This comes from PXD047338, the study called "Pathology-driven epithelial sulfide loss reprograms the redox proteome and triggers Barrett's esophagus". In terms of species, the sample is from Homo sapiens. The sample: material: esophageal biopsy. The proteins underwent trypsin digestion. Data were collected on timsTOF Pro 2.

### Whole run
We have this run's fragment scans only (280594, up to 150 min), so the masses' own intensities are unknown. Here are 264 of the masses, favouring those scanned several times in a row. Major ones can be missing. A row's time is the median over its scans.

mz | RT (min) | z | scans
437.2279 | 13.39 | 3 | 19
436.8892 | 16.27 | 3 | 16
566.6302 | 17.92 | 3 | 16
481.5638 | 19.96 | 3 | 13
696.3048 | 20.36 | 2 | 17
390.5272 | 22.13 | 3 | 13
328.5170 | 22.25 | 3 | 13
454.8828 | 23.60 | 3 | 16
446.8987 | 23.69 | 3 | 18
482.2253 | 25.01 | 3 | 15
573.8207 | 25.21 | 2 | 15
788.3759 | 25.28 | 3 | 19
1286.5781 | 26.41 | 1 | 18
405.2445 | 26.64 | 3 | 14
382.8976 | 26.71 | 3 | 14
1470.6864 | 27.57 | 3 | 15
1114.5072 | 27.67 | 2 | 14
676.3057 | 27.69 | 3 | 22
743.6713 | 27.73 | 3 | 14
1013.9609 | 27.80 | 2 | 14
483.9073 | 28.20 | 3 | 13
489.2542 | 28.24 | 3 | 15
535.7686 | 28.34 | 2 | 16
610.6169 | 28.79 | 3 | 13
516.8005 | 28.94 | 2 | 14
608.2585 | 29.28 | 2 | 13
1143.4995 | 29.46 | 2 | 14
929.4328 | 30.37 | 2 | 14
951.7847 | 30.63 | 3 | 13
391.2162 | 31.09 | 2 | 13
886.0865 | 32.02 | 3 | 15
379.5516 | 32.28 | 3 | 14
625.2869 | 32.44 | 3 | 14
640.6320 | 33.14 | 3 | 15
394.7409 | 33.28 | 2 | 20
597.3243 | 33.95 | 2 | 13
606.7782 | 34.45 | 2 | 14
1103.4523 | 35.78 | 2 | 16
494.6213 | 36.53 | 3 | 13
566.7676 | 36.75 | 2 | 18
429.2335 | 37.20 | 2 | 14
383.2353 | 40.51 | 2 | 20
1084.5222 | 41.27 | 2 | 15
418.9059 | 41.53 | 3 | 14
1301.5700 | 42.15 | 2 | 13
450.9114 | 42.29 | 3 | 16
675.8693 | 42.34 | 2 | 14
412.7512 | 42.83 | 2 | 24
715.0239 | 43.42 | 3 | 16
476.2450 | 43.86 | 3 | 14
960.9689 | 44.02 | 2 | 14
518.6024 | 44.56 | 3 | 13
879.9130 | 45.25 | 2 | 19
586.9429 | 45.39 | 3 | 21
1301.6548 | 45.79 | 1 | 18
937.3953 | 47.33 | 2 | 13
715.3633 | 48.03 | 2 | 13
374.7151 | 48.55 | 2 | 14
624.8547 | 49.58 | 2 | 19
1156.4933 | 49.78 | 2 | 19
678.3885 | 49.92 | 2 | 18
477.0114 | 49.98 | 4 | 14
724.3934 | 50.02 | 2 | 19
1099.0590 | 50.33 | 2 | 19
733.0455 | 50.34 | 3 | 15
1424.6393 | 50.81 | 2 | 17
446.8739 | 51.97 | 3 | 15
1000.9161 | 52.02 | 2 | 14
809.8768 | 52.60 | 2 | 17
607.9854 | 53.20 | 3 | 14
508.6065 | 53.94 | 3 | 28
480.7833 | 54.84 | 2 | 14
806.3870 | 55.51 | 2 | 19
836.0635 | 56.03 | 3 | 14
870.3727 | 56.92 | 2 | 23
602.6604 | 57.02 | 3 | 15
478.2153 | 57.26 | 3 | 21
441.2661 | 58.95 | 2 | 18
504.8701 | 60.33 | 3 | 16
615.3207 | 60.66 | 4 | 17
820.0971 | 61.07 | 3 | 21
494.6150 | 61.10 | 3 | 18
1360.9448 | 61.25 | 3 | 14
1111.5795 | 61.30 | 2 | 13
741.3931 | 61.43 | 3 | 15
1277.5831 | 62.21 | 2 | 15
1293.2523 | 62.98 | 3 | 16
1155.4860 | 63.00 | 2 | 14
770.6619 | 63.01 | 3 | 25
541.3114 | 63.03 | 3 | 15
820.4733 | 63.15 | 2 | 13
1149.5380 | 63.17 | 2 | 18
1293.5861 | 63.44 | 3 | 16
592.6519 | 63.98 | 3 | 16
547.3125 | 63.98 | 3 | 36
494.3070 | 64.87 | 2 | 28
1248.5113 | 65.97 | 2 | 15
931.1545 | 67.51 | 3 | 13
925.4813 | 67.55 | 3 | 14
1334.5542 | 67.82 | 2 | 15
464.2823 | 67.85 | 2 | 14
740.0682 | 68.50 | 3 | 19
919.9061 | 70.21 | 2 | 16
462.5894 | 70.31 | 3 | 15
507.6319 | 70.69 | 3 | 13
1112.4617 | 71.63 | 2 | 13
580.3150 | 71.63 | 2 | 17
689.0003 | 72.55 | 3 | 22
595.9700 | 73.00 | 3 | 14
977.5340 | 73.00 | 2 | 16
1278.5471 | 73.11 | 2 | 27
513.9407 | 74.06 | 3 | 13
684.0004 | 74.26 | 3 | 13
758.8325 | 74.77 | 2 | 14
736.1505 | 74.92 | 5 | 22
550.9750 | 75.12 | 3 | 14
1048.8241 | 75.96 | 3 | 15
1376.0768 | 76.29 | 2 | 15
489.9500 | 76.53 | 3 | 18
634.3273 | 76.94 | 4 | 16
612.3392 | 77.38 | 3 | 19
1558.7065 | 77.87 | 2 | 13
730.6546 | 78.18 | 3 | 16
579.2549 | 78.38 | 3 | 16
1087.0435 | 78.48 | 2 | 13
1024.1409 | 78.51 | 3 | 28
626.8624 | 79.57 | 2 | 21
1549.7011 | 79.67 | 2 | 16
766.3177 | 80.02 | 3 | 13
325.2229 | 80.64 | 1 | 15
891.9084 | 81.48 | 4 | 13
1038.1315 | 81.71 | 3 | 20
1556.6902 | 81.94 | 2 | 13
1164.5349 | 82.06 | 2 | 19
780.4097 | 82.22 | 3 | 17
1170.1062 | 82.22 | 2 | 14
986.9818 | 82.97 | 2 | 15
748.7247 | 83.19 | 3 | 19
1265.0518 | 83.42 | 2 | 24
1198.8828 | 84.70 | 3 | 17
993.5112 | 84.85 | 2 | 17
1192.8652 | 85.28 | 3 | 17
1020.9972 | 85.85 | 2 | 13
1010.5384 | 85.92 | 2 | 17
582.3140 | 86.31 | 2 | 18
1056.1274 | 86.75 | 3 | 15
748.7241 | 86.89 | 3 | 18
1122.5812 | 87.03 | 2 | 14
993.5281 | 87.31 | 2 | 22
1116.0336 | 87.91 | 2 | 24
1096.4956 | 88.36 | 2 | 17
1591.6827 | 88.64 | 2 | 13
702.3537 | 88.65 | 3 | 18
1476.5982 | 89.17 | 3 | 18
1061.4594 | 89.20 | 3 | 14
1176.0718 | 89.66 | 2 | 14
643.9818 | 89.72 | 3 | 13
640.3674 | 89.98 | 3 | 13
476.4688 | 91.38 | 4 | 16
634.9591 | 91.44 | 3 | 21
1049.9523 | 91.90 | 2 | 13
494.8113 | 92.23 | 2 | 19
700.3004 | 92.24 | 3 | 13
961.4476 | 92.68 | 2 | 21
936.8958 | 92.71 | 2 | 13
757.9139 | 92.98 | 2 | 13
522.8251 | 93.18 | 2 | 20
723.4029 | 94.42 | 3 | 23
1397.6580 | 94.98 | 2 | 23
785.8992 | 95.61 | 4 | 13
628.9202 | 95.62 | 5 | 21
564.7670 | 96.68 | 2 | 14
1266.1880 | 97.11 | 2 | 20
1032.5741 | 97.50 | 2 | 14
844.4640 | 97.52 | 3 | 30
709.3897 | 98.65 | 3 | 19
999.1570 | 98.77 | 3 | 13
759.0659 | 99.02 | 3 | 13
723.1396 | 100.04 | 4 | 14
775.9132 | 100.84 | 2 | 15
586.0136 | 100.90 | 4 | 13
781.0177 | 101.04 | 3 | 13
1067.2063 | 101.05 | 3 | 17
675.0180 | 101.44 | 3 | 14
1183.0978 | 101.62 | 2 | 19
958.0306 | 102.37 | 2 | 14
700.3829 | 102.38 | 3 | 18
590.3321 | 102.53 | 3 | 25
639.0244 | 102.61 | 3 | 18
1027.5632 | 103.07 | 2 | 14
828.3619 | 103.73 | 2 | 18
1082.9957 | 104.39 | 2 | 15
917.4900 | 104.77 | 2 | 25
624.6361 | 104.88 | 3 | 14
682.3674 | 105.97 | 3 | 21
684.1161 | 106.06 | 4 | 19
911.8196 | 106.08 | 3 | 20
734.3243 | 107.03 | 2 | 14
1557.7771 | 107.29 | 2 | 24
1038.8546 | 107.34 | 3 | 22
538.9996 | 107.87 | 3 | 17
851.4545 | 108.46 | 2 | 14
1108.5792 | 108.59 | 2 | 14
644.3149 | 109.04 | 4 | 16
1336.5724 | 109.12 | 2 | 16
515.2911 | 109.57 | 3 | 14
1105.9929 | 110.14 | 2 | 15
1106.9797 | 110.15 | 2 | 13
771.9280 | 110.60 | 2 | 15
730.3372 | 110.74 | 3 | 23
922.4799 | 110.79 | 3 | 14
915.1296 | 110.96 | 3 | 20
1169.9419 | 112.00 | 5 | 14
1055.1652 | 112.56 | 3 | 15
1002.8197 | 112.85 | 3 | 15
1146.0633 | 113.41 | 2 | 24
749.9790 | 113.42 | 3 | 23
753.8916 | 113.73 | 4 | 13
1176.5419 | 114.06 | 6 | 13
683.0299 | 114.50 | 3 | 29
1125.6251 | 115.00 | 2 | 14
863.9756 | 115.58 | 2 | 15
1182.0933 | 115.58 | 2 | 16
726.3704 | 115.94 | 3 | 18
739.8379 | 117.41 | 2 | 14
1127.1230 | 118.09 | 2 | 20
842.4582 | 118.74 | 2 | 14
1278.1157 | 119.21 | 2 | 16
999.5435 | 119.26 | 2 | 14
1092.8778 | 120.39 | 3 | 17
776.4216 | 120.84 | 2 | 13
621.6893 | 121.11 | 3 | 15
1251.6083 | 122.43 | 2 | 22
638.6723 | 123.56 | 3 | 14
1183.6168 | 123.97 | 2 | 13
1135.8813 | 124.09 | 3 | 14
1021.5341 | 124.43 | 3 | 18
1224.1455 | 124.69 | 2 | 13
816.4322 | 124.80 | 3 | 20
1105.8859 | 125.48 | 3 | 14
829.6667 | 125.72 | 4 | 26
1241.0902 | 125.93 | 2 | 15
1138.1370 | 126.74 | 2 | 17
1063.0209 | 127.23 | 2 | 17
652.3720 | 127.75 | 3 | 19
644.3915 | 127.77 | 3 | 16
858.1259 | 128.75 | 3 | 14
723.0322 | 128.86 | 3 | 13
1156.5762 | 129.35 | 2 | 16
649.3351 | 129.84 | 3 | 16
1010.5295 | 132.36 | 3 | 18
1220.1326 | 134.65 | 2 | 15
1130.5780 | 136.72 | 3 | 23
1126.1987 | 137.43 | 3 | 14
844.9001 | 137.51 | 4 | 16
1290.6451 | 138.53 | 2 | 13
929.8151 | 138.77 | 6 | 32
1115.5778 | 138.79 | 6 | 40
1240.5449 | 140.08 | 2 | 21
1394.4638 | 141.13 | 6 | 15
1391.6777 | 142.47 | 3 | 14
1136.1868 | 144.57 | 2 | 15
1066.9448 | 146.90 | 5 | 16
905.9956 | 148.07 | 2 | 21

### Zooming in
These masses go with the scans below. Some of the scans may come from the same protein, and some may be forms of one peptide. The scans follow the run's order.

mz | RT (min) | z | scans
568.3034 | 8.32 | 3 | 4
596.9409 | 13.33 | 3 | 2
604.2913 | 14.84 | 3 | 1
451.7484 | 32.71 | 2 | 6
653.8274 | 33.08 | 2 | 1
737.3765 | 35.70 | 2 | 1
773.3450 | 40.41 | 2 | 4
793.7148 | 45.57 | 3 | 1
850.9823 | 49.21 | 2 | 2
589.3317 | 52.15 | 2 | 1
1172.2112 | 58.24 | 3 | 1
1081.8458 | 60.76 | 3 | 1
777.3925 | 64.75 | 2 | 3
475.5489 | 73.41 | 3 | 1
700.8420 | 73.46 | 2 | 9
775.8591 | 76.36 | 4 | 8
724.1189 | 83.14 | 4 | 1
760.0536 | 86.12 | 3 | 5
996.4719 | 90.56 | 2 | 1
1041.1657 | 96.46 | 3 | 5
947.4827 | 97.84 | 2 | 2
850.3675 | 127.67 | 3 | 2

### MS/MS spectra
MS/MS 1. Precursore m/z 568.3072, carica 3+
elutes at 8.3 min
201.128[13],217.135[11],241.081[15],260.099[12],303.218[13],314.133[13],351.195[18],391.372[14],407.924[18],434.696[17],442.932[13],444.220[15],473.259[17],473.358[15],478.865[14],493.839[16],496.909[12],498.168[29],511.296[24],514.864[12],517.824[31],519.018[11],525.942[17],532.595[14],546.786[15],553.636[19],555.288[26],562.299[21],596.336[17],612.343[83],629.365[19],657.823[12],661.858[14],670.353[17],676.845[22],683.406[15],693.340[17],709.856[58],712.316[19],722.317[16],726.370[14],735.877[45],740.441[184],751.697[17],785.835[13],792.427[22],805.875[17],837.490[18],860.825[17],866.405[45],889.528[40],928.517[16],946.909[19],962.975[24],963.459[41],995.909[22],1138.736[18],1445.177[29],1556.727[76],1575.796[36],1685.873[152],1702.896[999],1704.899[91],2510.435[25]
Top candidate: KRPETKPSSDLETSK
Assignment confidence: 90%
Alternative assignments: -
Source protein: Protein FAM114A2 (FAM114A2, Q9NRY5)
Identified fragments: 511.296 -> b4, 562.299 -> precursor-H2O 3+, 612.343 -> b5, 709.856 -> y13 2+, 726.370 -> b13-H2O 2+, 740.441 -> b6, 837.490 -> b7, 866.405 -> y8, 963.459 -> y9, 1702.896 -> precursor

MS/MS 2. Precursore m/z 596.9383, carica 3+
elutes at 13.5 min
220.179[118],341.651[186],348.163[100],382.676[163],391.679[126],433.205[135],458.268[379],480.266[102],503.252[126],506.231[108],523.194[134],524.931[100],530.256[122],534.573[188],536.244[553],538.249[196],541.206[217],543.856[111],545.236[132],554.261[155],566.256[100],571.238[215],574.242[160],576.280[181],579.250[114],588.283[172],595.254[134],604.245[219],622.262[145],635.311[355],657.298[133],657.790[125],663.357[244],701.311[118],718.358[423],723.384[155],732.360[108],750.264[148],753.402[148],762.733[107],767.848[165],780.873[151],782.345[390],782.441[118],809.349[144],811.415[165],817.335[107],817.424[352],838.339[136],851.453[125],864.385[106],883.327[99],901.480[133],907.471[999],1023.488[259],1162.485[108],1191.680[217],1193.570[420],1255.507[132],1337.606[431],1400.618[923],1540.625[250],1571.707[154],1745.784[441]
Top candidate: SSGRSGSM[Oxidation]DPSGAHPSVR via the M+1 peak
Assignment confidence: 60%
Alternative assignments: -
Source protein: KH domain-containing, RNA-binding, signal transduction-associated protein 1 (KHDRBS1, Q07666), if the peptide is right
Identified fragments: 458.268 -> y4, 657.298 -> y13 2+, 723.384 -> y7, 817.335 -> b9-CH4SO, 907.471 -> y9, 1400.618 -> y14

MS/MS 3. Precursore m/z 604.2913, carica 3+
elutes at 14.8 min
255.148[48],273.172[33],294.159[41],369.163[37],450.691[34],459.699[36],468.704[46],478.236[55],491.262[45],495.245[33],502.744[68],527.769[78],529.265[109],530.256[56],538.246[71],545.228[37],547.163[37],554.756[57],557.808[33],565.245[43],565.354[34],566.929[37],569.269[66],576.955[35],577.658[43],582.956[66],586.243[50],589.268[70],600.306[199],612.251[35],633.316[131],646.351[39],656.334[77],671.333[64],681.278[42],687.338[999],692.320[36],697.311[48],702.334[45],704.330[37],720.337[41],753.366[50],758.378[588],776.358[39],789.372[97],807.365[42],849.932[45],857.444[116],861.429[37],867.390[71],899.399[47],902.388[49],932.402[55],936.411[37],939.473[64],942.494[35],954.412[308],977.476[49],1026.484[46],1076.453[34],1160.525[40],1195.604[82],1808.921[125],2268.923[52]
Top candidate: NKTSTTSSM[Oxidation]VASAEQPR
Assignment confidence: 90%
Alternative assignments: -
Source protein: Protein phosphatase inhibitor 2 family member B (PPP1R2B, Q6NXS1) (or a close relative)
Identified fragments: 255.148 -> y2-NH3, 468.704 -> b9-H2O 2+, 502.744 -> y9 2+, 529.265 -> y4, 582.956 -> precursor-CH4SO 3+, 600.306 -> y5, 633.316 -> b6, 687.338 -> y6, 697.311 -> b14-H2O 2+, 702.334 -> b7-H2O, 758.378 -> y7, 789.372 -> b8-H2O, 857.444 -> y8, 936.411 -> b9-H2O, 954.412 -> b9, 1160.525 -> y11-H2O

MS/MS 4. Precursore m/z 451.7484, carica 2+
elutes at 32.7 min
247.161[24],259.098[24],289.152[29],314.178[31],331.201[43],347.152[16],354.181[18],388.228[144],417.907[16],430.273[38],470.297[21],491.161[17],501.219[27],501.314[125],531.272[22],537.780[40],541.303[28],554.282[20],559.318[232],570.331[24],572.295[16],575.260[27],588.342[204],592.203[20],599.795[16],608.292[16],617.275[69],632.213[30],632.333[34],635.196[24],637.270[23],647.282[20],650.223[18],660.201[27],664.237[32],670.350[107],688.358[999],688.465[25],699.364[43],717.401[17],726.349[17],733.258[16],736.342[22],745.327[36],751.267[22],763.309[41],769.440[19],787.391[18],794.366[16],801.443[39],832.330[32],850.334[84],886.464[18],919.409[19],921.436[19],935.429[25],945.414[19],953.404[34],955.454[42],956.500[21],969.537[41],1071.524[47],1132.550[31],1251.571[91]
Top candidate: TIEEVVGR
Assignment confidence: 99%
Alternative assignments: -
Source protein: Aldehyde dehydrogenase, mitochondrial (ALDH2, P05091)
Identified fragments: 314.178 -> y3-NH3, 430.273 -> y4, 541.303 -> y5-H2O, 554.282 -> b5-H2O, 559.318 -> y5, 572.295 -> b5, 670.350 -> y6-H2O, 688.358 -> y6, 801.443 -> y7

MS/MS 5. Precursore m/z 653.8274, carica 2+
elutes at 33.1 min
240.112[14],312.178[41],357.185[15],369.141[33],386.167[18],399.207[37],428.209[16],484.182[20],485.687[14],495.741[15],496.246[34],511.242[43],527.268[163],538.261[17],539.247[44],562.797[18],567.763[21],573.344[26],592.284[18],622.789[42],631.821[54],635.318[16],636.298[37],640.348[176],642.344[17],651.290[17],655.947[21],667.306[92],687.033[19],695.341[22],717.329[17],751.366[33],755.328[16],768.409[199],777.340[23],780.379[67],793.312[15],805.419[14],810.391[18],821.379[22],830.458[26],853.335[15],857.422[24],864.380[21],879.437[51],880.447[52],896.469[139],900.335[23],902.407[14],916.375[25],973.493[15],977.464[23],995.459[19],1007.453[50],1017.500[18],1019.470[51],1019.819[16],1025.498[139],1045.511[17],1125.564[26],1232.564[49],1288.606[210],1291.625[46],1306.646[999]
Top candidate: [Gln->pyro-Glu]-QAVEQQIQSHR
Assignment confidence: 99%
Alternative assignments: -
Source protein: Kinesin-1 heavy chain (KIF5B, P33176)
Identified fragments: 312.178 -> y2, 386.167 -> internal EQQ, 399.207 -> y3, 527.268 -> y4, 539.247 -> b5, 562.797 -> y9 2+, 640.348 -> y5, 667.306 -> b6, 768.409 -> y6, 780.379 -> b7, 879.437 -> y7-NH3, 880.447 -> y7-NH3 iso1, 896.469 -> y7, 977.464 -> b9-H2O, 1025.498 -> y8, 1306.646 -> precursor

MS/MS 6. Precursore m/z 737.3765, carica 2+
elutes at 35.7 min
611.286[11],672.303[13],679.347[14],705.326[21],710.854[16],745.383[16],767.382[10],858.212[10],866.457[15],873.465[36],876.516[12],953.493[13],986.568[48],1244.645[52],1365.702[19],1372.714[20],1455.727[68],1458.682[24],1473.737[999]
Top candidate: TQEELKELQAER
Assignment confidence: 90%
Alternative assignments: -
Source protein: Cingulin (CGN, Q9P2M7)
Identified fragments: 745.383 -> y6, 873.465 -> y7, 953.493 -> b8-H2O, 986.568 -> y8, 1244.645 -> y10, 1372.714 -> y11

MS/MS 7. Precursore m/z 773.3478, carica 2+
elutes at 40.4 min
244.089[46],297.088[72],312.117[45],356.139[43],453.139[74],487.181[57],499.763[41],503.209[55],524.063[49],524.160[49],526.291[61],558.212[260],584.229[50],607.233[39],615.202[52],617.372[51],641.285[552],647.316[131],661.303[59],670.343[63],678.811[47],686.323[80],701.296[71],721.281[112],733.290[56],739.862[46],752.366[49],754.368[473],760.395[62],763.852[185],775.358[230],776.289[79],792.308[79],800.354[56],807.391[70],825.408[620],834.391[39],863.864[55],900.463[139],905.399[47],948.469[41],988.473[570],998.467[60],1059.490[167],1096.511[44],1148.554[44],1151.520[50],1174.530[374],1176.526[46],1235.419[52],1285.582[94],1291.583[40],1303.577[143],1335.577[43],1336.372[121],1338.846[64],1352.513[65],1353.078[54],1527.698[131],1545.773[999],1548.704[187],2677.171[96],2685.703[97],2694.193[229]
Top candidate: NEQDAYAIN[Deamidated]SYTR
Assignment confidence: 90%
Alternative assignments: -
Source protein: Acetyl-CoA acetyltransferase, mitochondrial (ACAT1, P24752)
Identified fragments: 244.089 -> b2, 487.181 -> b4, 558.212 -> b5, 641.285 -> y5, 721.281 -> b6, 754.368 -> y6, 792.308 -> b7, 807.391 -> y7-H2O, 825.408 -> y7, 905.399 -> b8, 988.473 -> y8, 1059.490 -> y9, 1174.530 -> y10, 1285.582 -> y11-NH3

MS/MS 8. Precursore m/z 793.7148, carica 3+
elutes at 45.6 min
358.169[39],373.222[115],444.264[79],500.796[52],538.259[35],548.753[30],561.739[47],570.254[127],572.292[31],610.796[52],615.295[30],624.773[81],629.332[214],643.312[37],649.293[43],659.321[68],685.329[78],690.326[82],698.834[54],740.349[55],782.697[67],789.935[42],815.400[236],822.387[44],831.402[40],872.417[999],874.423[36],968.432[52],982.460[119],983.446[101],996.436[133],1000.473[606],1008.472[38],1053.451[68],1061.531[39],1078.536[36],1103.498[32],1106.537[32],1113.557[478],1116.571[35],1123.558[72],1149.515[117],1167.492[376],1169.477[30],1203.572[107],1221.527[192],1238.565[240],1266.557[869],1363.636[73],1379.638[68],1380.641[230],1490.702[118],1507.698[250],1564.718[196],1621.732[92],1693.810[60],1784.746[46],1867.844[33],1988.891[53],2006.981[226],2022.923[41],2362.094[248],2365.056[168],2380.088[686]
Top candidate: EEVKEAYM[Oxidation]GNVLQGGEGQAPTR
Assignment confidence: 99%
Alternative assignments: -
Source protein: Acetyl-CoA acetyltransferase, mitochondrial (ACAT1, P24752)
Identified fragments: 373.222 -> y3, 615.295 -> b5, 624.773 -> b11-H2O 2+, 629.332 -> y6, 690.326 -> b12 2+, 815.400 -> y8, 872.417 -> y9, 968.432 -> b18 2+, 982.460 -> y10-H2O, 983.446 -> y10-NH3, 996.436 -> b8, 1000.473 -> y10, 1053.451 -> b9, 1103.498 -> b10-CH4SO, 1113.557 -> y11, 1167.492 -> b10, 1238.565 -> a11, 1266.557 -> b11, 1379.638 -> b12, 1507.698 -> b13, 1564.718 -> b14, 1621.732 -> b15, 1988.891 -> b19-H2O

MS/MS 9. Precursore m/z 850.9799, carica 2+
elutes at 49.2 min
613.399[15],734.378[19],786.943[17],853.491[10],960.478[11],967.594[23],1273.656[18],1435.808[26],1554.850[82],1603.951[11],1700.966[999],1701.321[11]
Top candidate: PPAPAASAAPEKPLAGKK
Assignment confidence: 90%
Alternative assignments: -
Source protein: Histone H1.1 (H1-1, Q02539)
Identified fragments: 613.399 -> y6, 734.378 -> b9, 960.478 -> b11, 967.594 -> y9, 1435.808 -> y15, 1554.850 -> b17, 1700.966 -> precursor

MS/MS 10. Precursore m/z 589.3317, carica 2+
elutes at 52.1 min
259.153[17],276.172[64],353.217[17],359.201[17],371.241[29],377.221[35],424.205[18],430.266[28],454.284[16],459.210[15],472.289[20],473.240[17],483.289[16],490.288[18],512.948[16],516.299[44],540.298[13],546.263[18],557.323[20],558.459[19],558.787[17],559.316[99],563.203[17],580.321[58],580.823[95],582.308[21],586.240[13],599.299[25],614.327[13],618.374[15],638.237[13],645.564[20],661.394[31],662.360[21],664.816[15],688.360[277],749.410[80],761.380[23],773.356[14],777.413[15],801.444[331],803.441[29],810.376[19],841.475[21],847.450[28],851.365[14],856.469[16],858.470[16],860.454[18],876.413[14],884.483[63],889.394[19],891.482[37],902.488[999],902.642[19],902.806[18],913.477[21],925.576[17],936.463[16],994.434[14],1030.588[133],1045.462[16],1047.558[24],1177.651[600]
Relative to scan 4, the neutral mass is about 275.17 Da heavier. Recurring here: scan 4's y5, y6 and y7. Moved by the same mass: that scan's b5 to 847.450 (b7 here).
Top candidate: FKTIEEVVGR
Assignment confidence: 99%
Alternative assignments: -
Source protein: Aldehyde dehydrogenase, mitochondrial (ALDH2, P05091)
Identified fragments: 276.172 -> b2, 359.201 -> b3-H2O, 377.221 -> b3, 472.289 -> b4-H2O, 559.316 -> y5, 580.321 -> precursor-H2O 2+, 580.823 -> precursor-NH3 2+, 688.360 -> y6, 801.444 -> y7, 847.450 -> b7, 884.483 -> y8-H2O, 902.488 -> y8, 1030.588 -> y9, 1177.651 -> precursor

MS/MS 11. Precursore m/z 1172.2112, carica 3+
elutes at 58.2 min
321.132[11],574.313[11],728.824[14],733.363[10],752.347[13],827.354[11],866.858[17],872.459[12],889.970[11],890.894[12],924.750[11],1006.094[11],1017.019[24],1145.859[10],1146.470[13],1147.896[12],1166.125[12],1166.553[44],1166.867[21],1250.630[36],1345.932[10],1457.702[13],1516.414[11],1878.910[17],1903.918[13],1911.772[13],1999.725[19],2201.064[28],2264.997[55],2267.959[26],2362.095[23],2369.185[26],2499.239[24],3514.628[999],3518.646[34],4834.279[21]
Top candidate: DRAEEPM[Oxidation]ATEPAPAGAPGDLGSQPPAAKDPSPSVQG
Assignment confidence: 60%
Alternative assignments: -
Source protein: Clustered mitochondria protein homolog (CLUH, O75153), if the peptide is right
Identified fragments: 733.363 -> y15 2+, 1017.019 -> y22 2+, 1146.470 -> b10, 1166.553 -> precursor-NH3 3+, 1250.630 -> y13, 1457.702 -> y31 2+, 2201.064 -> y24, 2264.997 -> b23, 2362.095 -> b24, 2369.185 -> y26, 3514.628 -> precursor

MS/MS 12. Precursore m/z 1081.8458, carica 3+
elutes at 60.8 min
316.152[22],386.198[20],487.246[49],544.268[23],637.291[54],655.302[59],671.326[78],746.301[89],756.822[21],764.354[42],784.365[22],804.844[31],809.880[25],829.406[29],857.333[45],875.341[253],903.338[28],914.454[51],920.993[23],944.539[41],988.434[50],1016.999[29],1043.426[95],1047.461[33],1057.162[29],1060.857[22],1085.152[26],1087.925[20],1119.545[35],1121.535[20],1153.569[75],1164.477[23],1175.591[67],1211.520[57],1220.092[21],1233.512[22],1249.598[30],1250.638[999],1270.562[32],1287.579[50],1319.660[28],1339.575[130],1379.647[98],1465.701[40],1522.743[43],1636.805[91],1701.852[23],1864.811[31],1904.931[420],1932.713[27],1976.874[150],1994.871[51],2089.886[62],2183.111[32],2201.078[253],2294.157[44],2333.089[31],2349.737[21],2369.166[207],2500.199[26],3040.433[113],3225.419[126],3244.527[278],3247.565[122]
Top candidate: AEEPM[Oxidation]ATEPAPAGAPGDLGSQPPAAKDPSPSVQG
Assignment confidence: 90%
Alternative assignments: -
Source protein: Clustered mitochondria protein homolog (CLUH, O75153)
Identified fragments: 487.246 -> y5, 671.326 -> y7, 746.301 -> b7, 857.333 -> b8-H2O, 875.341 -> b8, 914.454 -> y9, 1016.999 -> y22 2+, 1043.426 -> b10, 1153.569 -> y12, 1211.520 -> b12, 1249.598 -> y27 2+, 1250.638 -> y13, 1339.575 -> b14, 1465.701 -> y15, 1522.743 -> y16, 1904.931 -> y20, 1976.874 -> b21-NH3, 2201.078 -> y24, 2369.166 -> y26, 3040.433 -> b32

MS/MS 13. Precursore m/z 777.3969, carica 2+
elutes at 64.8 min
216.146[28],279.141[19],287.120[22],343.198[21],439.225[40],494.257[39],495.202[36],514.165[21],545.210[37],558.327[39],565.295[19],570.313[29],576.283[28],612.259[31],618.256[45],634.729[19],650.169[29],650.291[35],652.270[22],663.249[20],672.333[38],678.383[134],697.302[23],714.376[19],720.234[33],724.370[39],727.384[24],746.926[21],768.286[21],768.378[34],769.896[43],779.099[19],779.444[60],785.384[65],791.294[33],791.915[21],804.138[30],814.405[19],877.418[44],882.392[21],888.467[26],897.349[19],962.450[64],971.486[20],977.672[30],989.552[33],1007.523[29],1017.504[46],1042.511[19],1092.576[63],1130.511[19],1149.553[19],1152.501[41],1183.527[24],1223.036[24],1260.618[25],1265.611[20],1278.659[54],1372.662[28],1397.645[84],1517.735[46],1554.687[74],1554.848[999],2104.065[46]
Top candidate: FQGEDTVVIASKPY
Assignment confidence: 85%
Alternative assignments: -
Source protein: Kinesin-1 heavy chain (KIF5B, P33176)
Identified fragments: 494.257 -> y4, 565.295 -> y5, 678.383 -> y6, 768.378 -> precursor-H2O 2+, 971.486 -> b9-H2O, 1042.511 -> b10-H2O, 1092.576 -> y10, 1130.511 -> b11-NH3, 1260.618 -> y12-H2O, 1278.659 -> y12

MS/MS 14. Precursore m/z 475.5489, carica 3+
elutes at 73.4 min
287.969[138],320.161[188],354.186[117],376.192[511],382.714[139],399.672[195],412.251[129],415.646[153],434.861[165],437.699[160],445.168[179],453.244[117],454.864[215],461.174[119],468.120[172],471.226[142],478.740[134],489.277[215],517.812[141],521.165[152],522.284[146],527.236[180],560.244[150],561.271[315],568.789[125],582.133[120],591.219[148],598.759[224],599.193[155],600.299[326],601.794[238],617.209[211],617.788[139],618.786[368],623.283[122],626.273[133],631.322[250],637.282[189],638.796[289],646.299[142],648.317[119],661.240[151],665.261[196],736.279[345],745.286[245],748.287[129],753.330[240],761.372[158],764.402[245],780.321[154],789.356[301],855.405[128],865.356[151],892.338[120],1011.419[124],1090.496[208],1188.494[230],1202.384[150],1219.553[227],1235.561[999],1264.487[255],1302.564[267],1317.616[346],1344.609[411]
Top candidate: STDYGIFQINSR with an aluminium ion in place of three protons (+23.958 Da) (unlocalised)
Assignment confidence: 40%
Alternative assignments: -
Source protein: Lysozyme C (LYZ, P61626), if the peptide is right
Identified fragments: 376.192 -> y3, 489.277 -> y4, 618.786 -> y10 2+, 661.240 -> b6, 764.402 -> y6

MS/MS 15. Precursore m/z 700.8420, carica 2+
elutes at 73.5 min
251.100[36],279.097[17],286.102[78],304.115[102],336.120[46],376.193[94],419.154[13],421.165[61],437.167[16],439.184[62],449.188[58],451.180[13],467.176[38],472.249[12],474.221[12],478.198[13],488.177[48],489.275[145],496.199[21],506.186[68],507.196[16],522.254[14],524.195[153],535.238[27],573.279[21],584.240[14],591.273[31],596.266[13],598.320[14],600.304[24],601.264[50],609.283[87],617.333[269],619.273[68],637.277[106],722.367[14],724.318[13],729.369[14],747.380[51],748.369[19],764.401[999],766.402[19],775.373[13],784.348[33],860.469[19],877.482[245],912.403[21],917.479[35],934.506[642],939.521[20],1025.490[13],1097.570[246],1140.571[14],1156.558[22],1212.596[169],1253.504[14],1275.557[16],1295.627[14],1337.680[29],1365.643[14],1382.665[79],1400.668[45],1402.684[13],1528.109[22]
Top candidate: STDYGIFQINSR
Assignment confidence: 99%
Alternative assignments: -
Source protein: Lysozyme C (LYZ, P61626)
Identified fragments: 251.100 -> internal DY-CO, 279.097 -> internal DY, 286.102 -> b3-H2O, 304.115 -> b3, 336.120 -> internal DYG, 376.193 -> y3, 437.167 -> internal TDYG, 467.176 -> b4, 472.249 -> y4-NH3, 489.275 -> y4, 496.199 -> a5, 506.186 -> b5-H2O, 524.195 -> b5, 600.304 -> y5-NH3, 609.283 -> a6, 617.333 -> y5, 619.273 -> b6-H2O, 637.277 -> b6, 747.380 -> y6-NH3, 764.401 -> y6, 784.348 -> b7, 877.482 -> y7, 912.403 -> b8, 917.479 -> y8-NH3, 934.506 -> y8, 1025.490 -> b9, 1097.570 -> y9, 1212.596 -> y10, 1295.627 -> y11-H2O, 1400.668 -> precursor

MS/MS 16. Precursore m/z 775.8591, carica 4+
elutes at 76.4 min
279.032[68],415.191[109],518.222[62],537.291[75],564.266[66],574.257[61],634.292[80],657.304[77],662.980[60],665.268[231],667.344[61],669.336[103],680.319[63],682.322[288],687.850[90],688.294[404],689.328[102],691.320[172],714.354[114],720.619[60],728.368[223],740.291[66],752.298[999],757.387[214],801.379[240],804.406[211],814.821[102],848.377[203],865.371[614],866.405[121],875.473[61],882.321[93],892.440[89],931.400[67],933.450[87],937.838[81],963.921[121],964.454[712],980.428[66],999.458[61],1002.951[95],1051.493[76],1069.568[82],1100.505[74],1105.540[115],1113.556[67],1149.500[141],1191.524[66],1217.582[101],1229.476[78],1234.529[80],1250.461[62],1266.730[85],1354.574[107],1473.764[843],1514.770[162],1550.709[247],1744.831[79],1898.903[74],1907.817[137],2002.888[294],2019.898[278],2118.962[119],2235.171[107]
Top candidate: no peptide assigned

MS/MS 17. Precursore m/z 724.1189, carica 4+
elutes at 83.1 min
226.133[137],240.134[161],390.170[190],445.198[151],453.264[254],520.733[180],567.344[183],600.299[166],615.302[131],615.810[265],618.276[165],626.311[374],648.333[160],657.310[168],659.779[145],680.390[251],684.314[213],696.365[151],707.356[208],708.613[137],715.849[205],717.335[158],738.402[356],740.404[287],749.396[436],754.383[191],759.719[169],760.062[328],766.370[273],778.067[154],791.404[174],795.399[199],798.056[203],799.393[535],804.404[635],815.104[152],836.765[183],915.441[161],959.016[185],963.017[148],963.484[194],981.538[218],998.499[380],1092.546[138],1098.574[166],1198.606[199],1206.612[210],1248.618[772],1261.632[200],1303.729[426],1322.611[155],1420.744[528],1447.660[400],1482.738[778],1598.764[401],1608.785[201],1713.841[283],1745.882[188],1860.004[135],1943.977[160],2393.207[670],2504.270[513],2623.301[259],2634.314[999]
Top candidate: M[Oxidation]LEIDPQKVNINGGAVSLGHPIGM[Oxidation]SGAR
Assignment confidence: 90%
Alternative assignments: -
Source protein: Acetyl-CoA acetyltransferase, mitochondrial (ACAT1, P24752)
Identified fragments: 390.170 -> b3, 618.276 -> b5, 707.356 -> y7, 740.404 -> y8-CH4SO, 754.383 -> b14-H2O 2+, 804.404 -> y8, 998.499 -> y10, 1198.606 -> y12, 1482.738 -> y16, 2504.270 -> b24

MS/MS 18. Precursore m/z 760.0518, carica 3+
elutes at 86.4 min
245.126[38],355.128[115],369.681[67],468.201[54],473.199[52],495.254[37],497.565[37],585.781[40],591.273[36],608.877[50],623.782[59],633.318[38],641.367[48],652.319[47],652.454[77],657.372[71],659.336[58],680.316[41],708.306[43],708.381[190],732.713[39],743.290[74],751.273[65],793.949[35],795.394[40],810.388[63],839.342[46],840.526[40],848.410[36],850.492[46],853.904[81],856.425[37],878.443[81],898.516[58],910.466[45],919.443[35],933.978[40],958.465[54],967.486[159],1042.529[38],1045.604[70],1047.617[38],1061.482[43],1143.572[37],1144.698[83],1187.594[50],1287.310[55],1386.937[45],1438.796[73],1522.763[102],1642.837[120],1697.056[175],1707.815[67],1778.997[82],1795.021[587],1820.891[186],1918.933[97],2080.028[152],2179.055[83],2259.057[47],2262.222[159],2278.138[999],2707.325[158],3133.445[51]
Top candidate: TPFLLSGTSYKDLM[Oxidation]PHDLAR
Assignment confidence: 90%
Alternative assignments: -
Source protein: Trifunctional enzyme subunit beta, mitochondrial (HADHB, P55084)
Identified fragments: 641.367 -> b6-H2O, 708.381 -> y6, 810.388 -> y14 2+, 853.904 -> y15 2+, 958.465 -> y17-NH3 2+, 2080.028 -> y18, 2278.138 -> precursor

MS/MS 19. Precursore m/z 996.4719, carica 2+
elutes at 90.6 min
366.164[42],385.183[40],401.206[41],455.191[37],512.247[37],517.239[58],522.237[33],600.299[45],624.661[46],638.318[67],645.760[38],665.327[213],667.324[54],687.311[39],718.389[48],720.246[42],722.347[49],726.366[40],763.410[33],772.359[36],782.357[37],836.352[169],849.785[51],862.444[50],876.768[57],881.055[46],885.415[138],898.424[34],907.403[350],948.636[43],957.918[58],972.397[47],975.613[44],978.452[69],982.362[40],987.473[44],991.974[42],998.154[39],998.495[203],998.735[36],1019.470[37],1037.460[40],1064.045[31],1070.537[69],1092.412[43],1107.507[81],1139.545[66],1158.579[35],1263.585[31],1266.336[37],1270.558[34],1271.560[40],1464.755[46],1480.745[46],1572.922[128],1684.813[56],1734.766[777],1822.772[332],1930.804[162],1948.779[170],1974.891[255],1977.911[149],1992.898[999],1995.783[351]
Top candidate: GISPYFGYSIAGNM[Oxidation]DLDR
Assignment confidence: 90%
Alternative assignments: -
Source protein: Integrin alpha-6 (ITGA6, P23229)
Identified fragments: 455.191 -> internal FGYS, 665.327 -> b6, 722.347 -> b7, 772.359 -> y7-CH4SO, 836.352 -> y7, 885.415 -> b8, 907.403 -> y8, 1107.507 -> y10, 1263.585 -> y12-CH4SO, 1270.558 -> y11, 1271.560 -> y11 iso1, 1734.766 -> y15

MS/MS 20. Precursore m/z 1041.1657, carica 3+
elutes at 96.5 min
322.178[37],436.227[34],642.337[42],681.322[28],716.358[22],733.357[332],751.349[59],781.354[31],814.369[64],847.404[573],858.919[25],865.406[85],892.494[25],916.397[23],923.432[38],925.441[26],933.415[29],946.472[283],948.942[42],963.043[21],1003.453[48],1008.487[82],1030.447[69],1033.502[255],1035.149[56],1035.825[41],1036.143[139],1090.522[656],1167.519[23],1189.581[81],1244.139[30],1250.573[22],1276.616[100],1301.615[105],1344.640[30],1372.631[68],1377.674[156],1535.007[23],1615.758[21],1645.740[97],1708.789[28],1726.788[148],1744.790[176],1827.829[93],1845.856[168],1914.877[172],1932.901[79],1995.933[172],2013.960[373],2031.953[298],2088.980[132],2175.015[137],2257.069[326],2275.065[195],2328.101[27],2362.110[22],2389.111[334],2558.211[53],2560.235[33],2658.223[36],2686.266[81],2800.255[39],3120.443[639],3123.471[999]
Top candidate: TEQGGAHFSVSSLAEGSVTSVGSVNPAENFR
Assignment confidence: 90%
Alternative assignments: -
Source protein: X-ray repair cross-complementing protein 5 (XRCC5, P13010)
Identified fragments: 436.227 -> y3, 733.357 -> y6, 751.349 -> b15 2+, 814.369 -> b17-H2O 2+, 847.404 -> y7, 923.432 -> b19 2+, 946.472 -> y8, 1033.502 -> y9, 1035.149 -> precursor-H2O 3+, 1090.522 -> y10, 1189.581 -> y11, 1276.616 -> y12, 1301.615 -> b13, 1344.640 -> y27-H2O 2+, 1372.631 -> b14, 1377.674 -> y13, 1645.740 -> b17, 1726.788 -> b18-H2O, 1744.790 -> b18, 1827.829 -> b19-H2O, 1845.856 -> b19, 1914.877 -> b20-H2O, 1932.901 -> b20, 2013.960 -> b21-H2O, 2031.953 -> b21, 2088.980 -> b22, 2257.069 -> b24-H2O, 2275.065 -> b24, 2389.111 -> b25, 2560.235 -> y25-H2O, 2686.266 -> b28, 2800.255 -> b29

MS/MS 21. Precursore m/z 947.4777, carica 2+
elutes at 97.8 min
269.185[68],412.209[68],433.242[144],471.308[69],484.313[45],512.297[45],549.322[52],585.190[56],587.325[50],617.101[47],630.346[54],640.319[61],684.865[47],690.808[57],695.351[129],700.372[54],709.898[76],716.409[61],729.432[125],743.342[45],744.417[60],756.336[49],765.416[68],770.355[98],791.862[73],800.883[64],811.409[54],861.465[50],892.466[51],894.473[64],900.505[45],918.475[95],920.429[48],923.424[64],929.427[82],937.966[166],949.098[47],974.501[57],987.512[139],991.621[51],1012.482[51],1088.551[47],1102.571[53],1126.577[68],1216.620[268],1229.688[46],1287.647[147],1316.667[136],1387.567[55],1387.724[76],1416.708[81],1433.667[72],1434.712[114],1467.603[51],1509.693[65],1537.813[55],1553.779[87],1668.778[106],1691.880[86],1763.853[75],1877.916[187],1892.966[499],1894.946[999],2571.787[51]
Top candidate: TGLFSATQTQ[Deamidated]EVENLVR
Assignment confidence: 85%
Alternative assignments: -
Source protein: ATP-dependent RNA helicase DDX55 (DDX55, Q8NHQ9)
Identified fragments: 630.346 -> y5, 729.432 -> y6, 987.512 -> y8, 1088.551 -> y9, 1216.620 -> y10

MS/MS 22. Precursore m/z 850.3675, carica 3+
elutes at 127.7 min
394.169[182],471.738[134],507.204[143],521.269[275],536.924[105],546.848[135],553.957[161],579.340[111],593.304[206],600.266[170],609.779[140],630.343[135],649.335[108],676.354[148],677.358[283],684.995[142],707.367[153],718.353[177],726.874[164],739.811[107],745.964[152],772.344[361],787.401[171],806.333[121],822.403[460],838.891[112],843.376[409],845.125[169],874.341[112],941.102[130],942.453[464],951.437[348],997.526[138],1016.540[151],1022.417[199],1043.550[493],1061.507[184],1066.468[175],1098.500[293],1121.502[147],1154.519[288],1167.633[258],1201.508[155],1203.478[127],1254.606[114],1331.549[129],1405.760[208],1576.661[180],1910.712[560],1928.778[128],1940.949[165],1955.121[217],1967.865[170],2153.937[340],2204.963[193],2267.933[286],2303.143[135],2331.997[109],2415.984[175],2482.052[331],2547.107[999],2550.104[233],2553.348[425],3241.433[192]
Top candidate: DKPSGDTAAVFEEGGDVDDLLDM[Oxidation]I plus an aluminium ion in place of three protons (+23.958 Da), site not determined
Assignment confidence: 40%
Alternative assignments: -
Source protein: X-ray repair cross-complementing protein 5 (XRCC5, P13010), if the peptide is right
Identified fragments: 394.169 -> y3, 471.738 -> b10 2+, 600.266 -> b6, 609.779 -> b12 2+, 772.344 -> b8, 843.376 -> b9, 874.341 -> y7, 942.453 -> b10, 1331.549 -> y12, 1576.661 -> b16

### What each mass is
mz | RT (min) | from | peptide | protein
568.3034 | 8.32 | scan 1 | KRPETKPSSDLETSK | FAM114A2
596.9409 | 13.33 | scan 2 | SSGRSGSM[Oxidation]DPSGAHPSVR via the M+1 peak (uncertain) | KHDRBS1, if the peptide is right
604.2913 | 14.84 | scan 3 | NKTSTTSSM[Oxidation]VASAEQPR | PPP1R2B (or a close relative)
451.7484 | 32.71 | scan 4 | TIEEVVGR | ALDH2
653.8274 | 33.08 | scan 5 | [Gln->pyro-Glu]-QAVEQQIQSHR | KIF5B
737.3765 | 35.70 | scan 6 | TQEELKELQAER | CGN
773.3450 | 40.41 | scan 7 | NEQDAYAIN[Deamidated]SYTR | ACAT1
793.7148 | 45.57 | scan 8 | EEVKEAYM[Oxidation]GNVLQGGEGQAPTR | ACAT1
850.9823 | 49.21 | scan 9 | PPAPAASAAPEKPLAGKK | H1-1
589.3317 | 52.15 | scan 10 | FKTIEEVVGR | ALDH2
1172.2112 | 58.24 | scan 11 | DRAEEPM[Oxidation]ATEPAPAGAPGDLGSQPPAAKDPSPSVQG (uncertain) | CLUH, if the peptide is right
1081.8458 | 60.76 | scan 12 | AEEPM[Oxidation]ATEPAPAGAPGDLGSQPPAAKDPSPSVQG | CLUH
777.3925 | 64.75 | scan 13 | FQGEDTVVIASKPY | KIF5B
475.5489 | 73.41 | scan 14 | STDYGIFQINSR plus an aluminium ion in place of three protons (+23.958 Da), site not determined (only a guess) | LYZ, if the peptide is right
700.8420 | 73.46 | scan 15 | STDYGIFQINSR | LYZ
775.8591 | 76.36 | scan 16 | no label | -
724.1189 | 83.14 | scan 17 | M[Oxidation]LEIDPQKVNINGGAVSLGHPIGM[Oxidation]SGAR | ACAT1
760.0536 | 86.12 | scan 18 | TPFLLSGTSYKDLM[Oxidation]PHDLAR | HADHB
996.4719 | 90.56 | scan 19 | GISPYFGYSIAGNM[Oxidation]DLDR | ITGA6
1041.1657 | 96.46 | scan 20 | TEQGGAHFSVSSLAEGSVTSVGSVNPAENFR | XRCC5
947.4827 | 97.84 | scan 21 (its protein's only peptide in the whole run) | TGLFSATQTQ[Deamidated]EVENLVR | DDX55 (rests on one peptide)
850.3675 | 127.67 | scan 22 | DKPSGDTAAVFEEGGDVDDLLDM[Oxidation]I, carrying an aluminium ion in place of three protons (+23.958 Da) at an undetermined site (only a guess) | XRCC5, if the peptide is right

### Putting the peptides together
- Scans 4 and 10: 2 peptides of Aldehyde dehydrogenase, mitochondrial (ALDH2, P05091). These scans cover residues 427-436 of its 517 residues.
- Scans 5 and 13: 2 peptides of Kinesin-1 heavy chain (KIF5B, P33176). These scans cover residues 33-46 and 699-709 of its 963 residues.
- Scans 7, 8 and 17: 3 peptides of Acetyl-CoA acetyltransferase, mitochondrial (ACAT1, P24752). These scans cover residues 84-105, 209-221 and 366-393 of its 427 residues.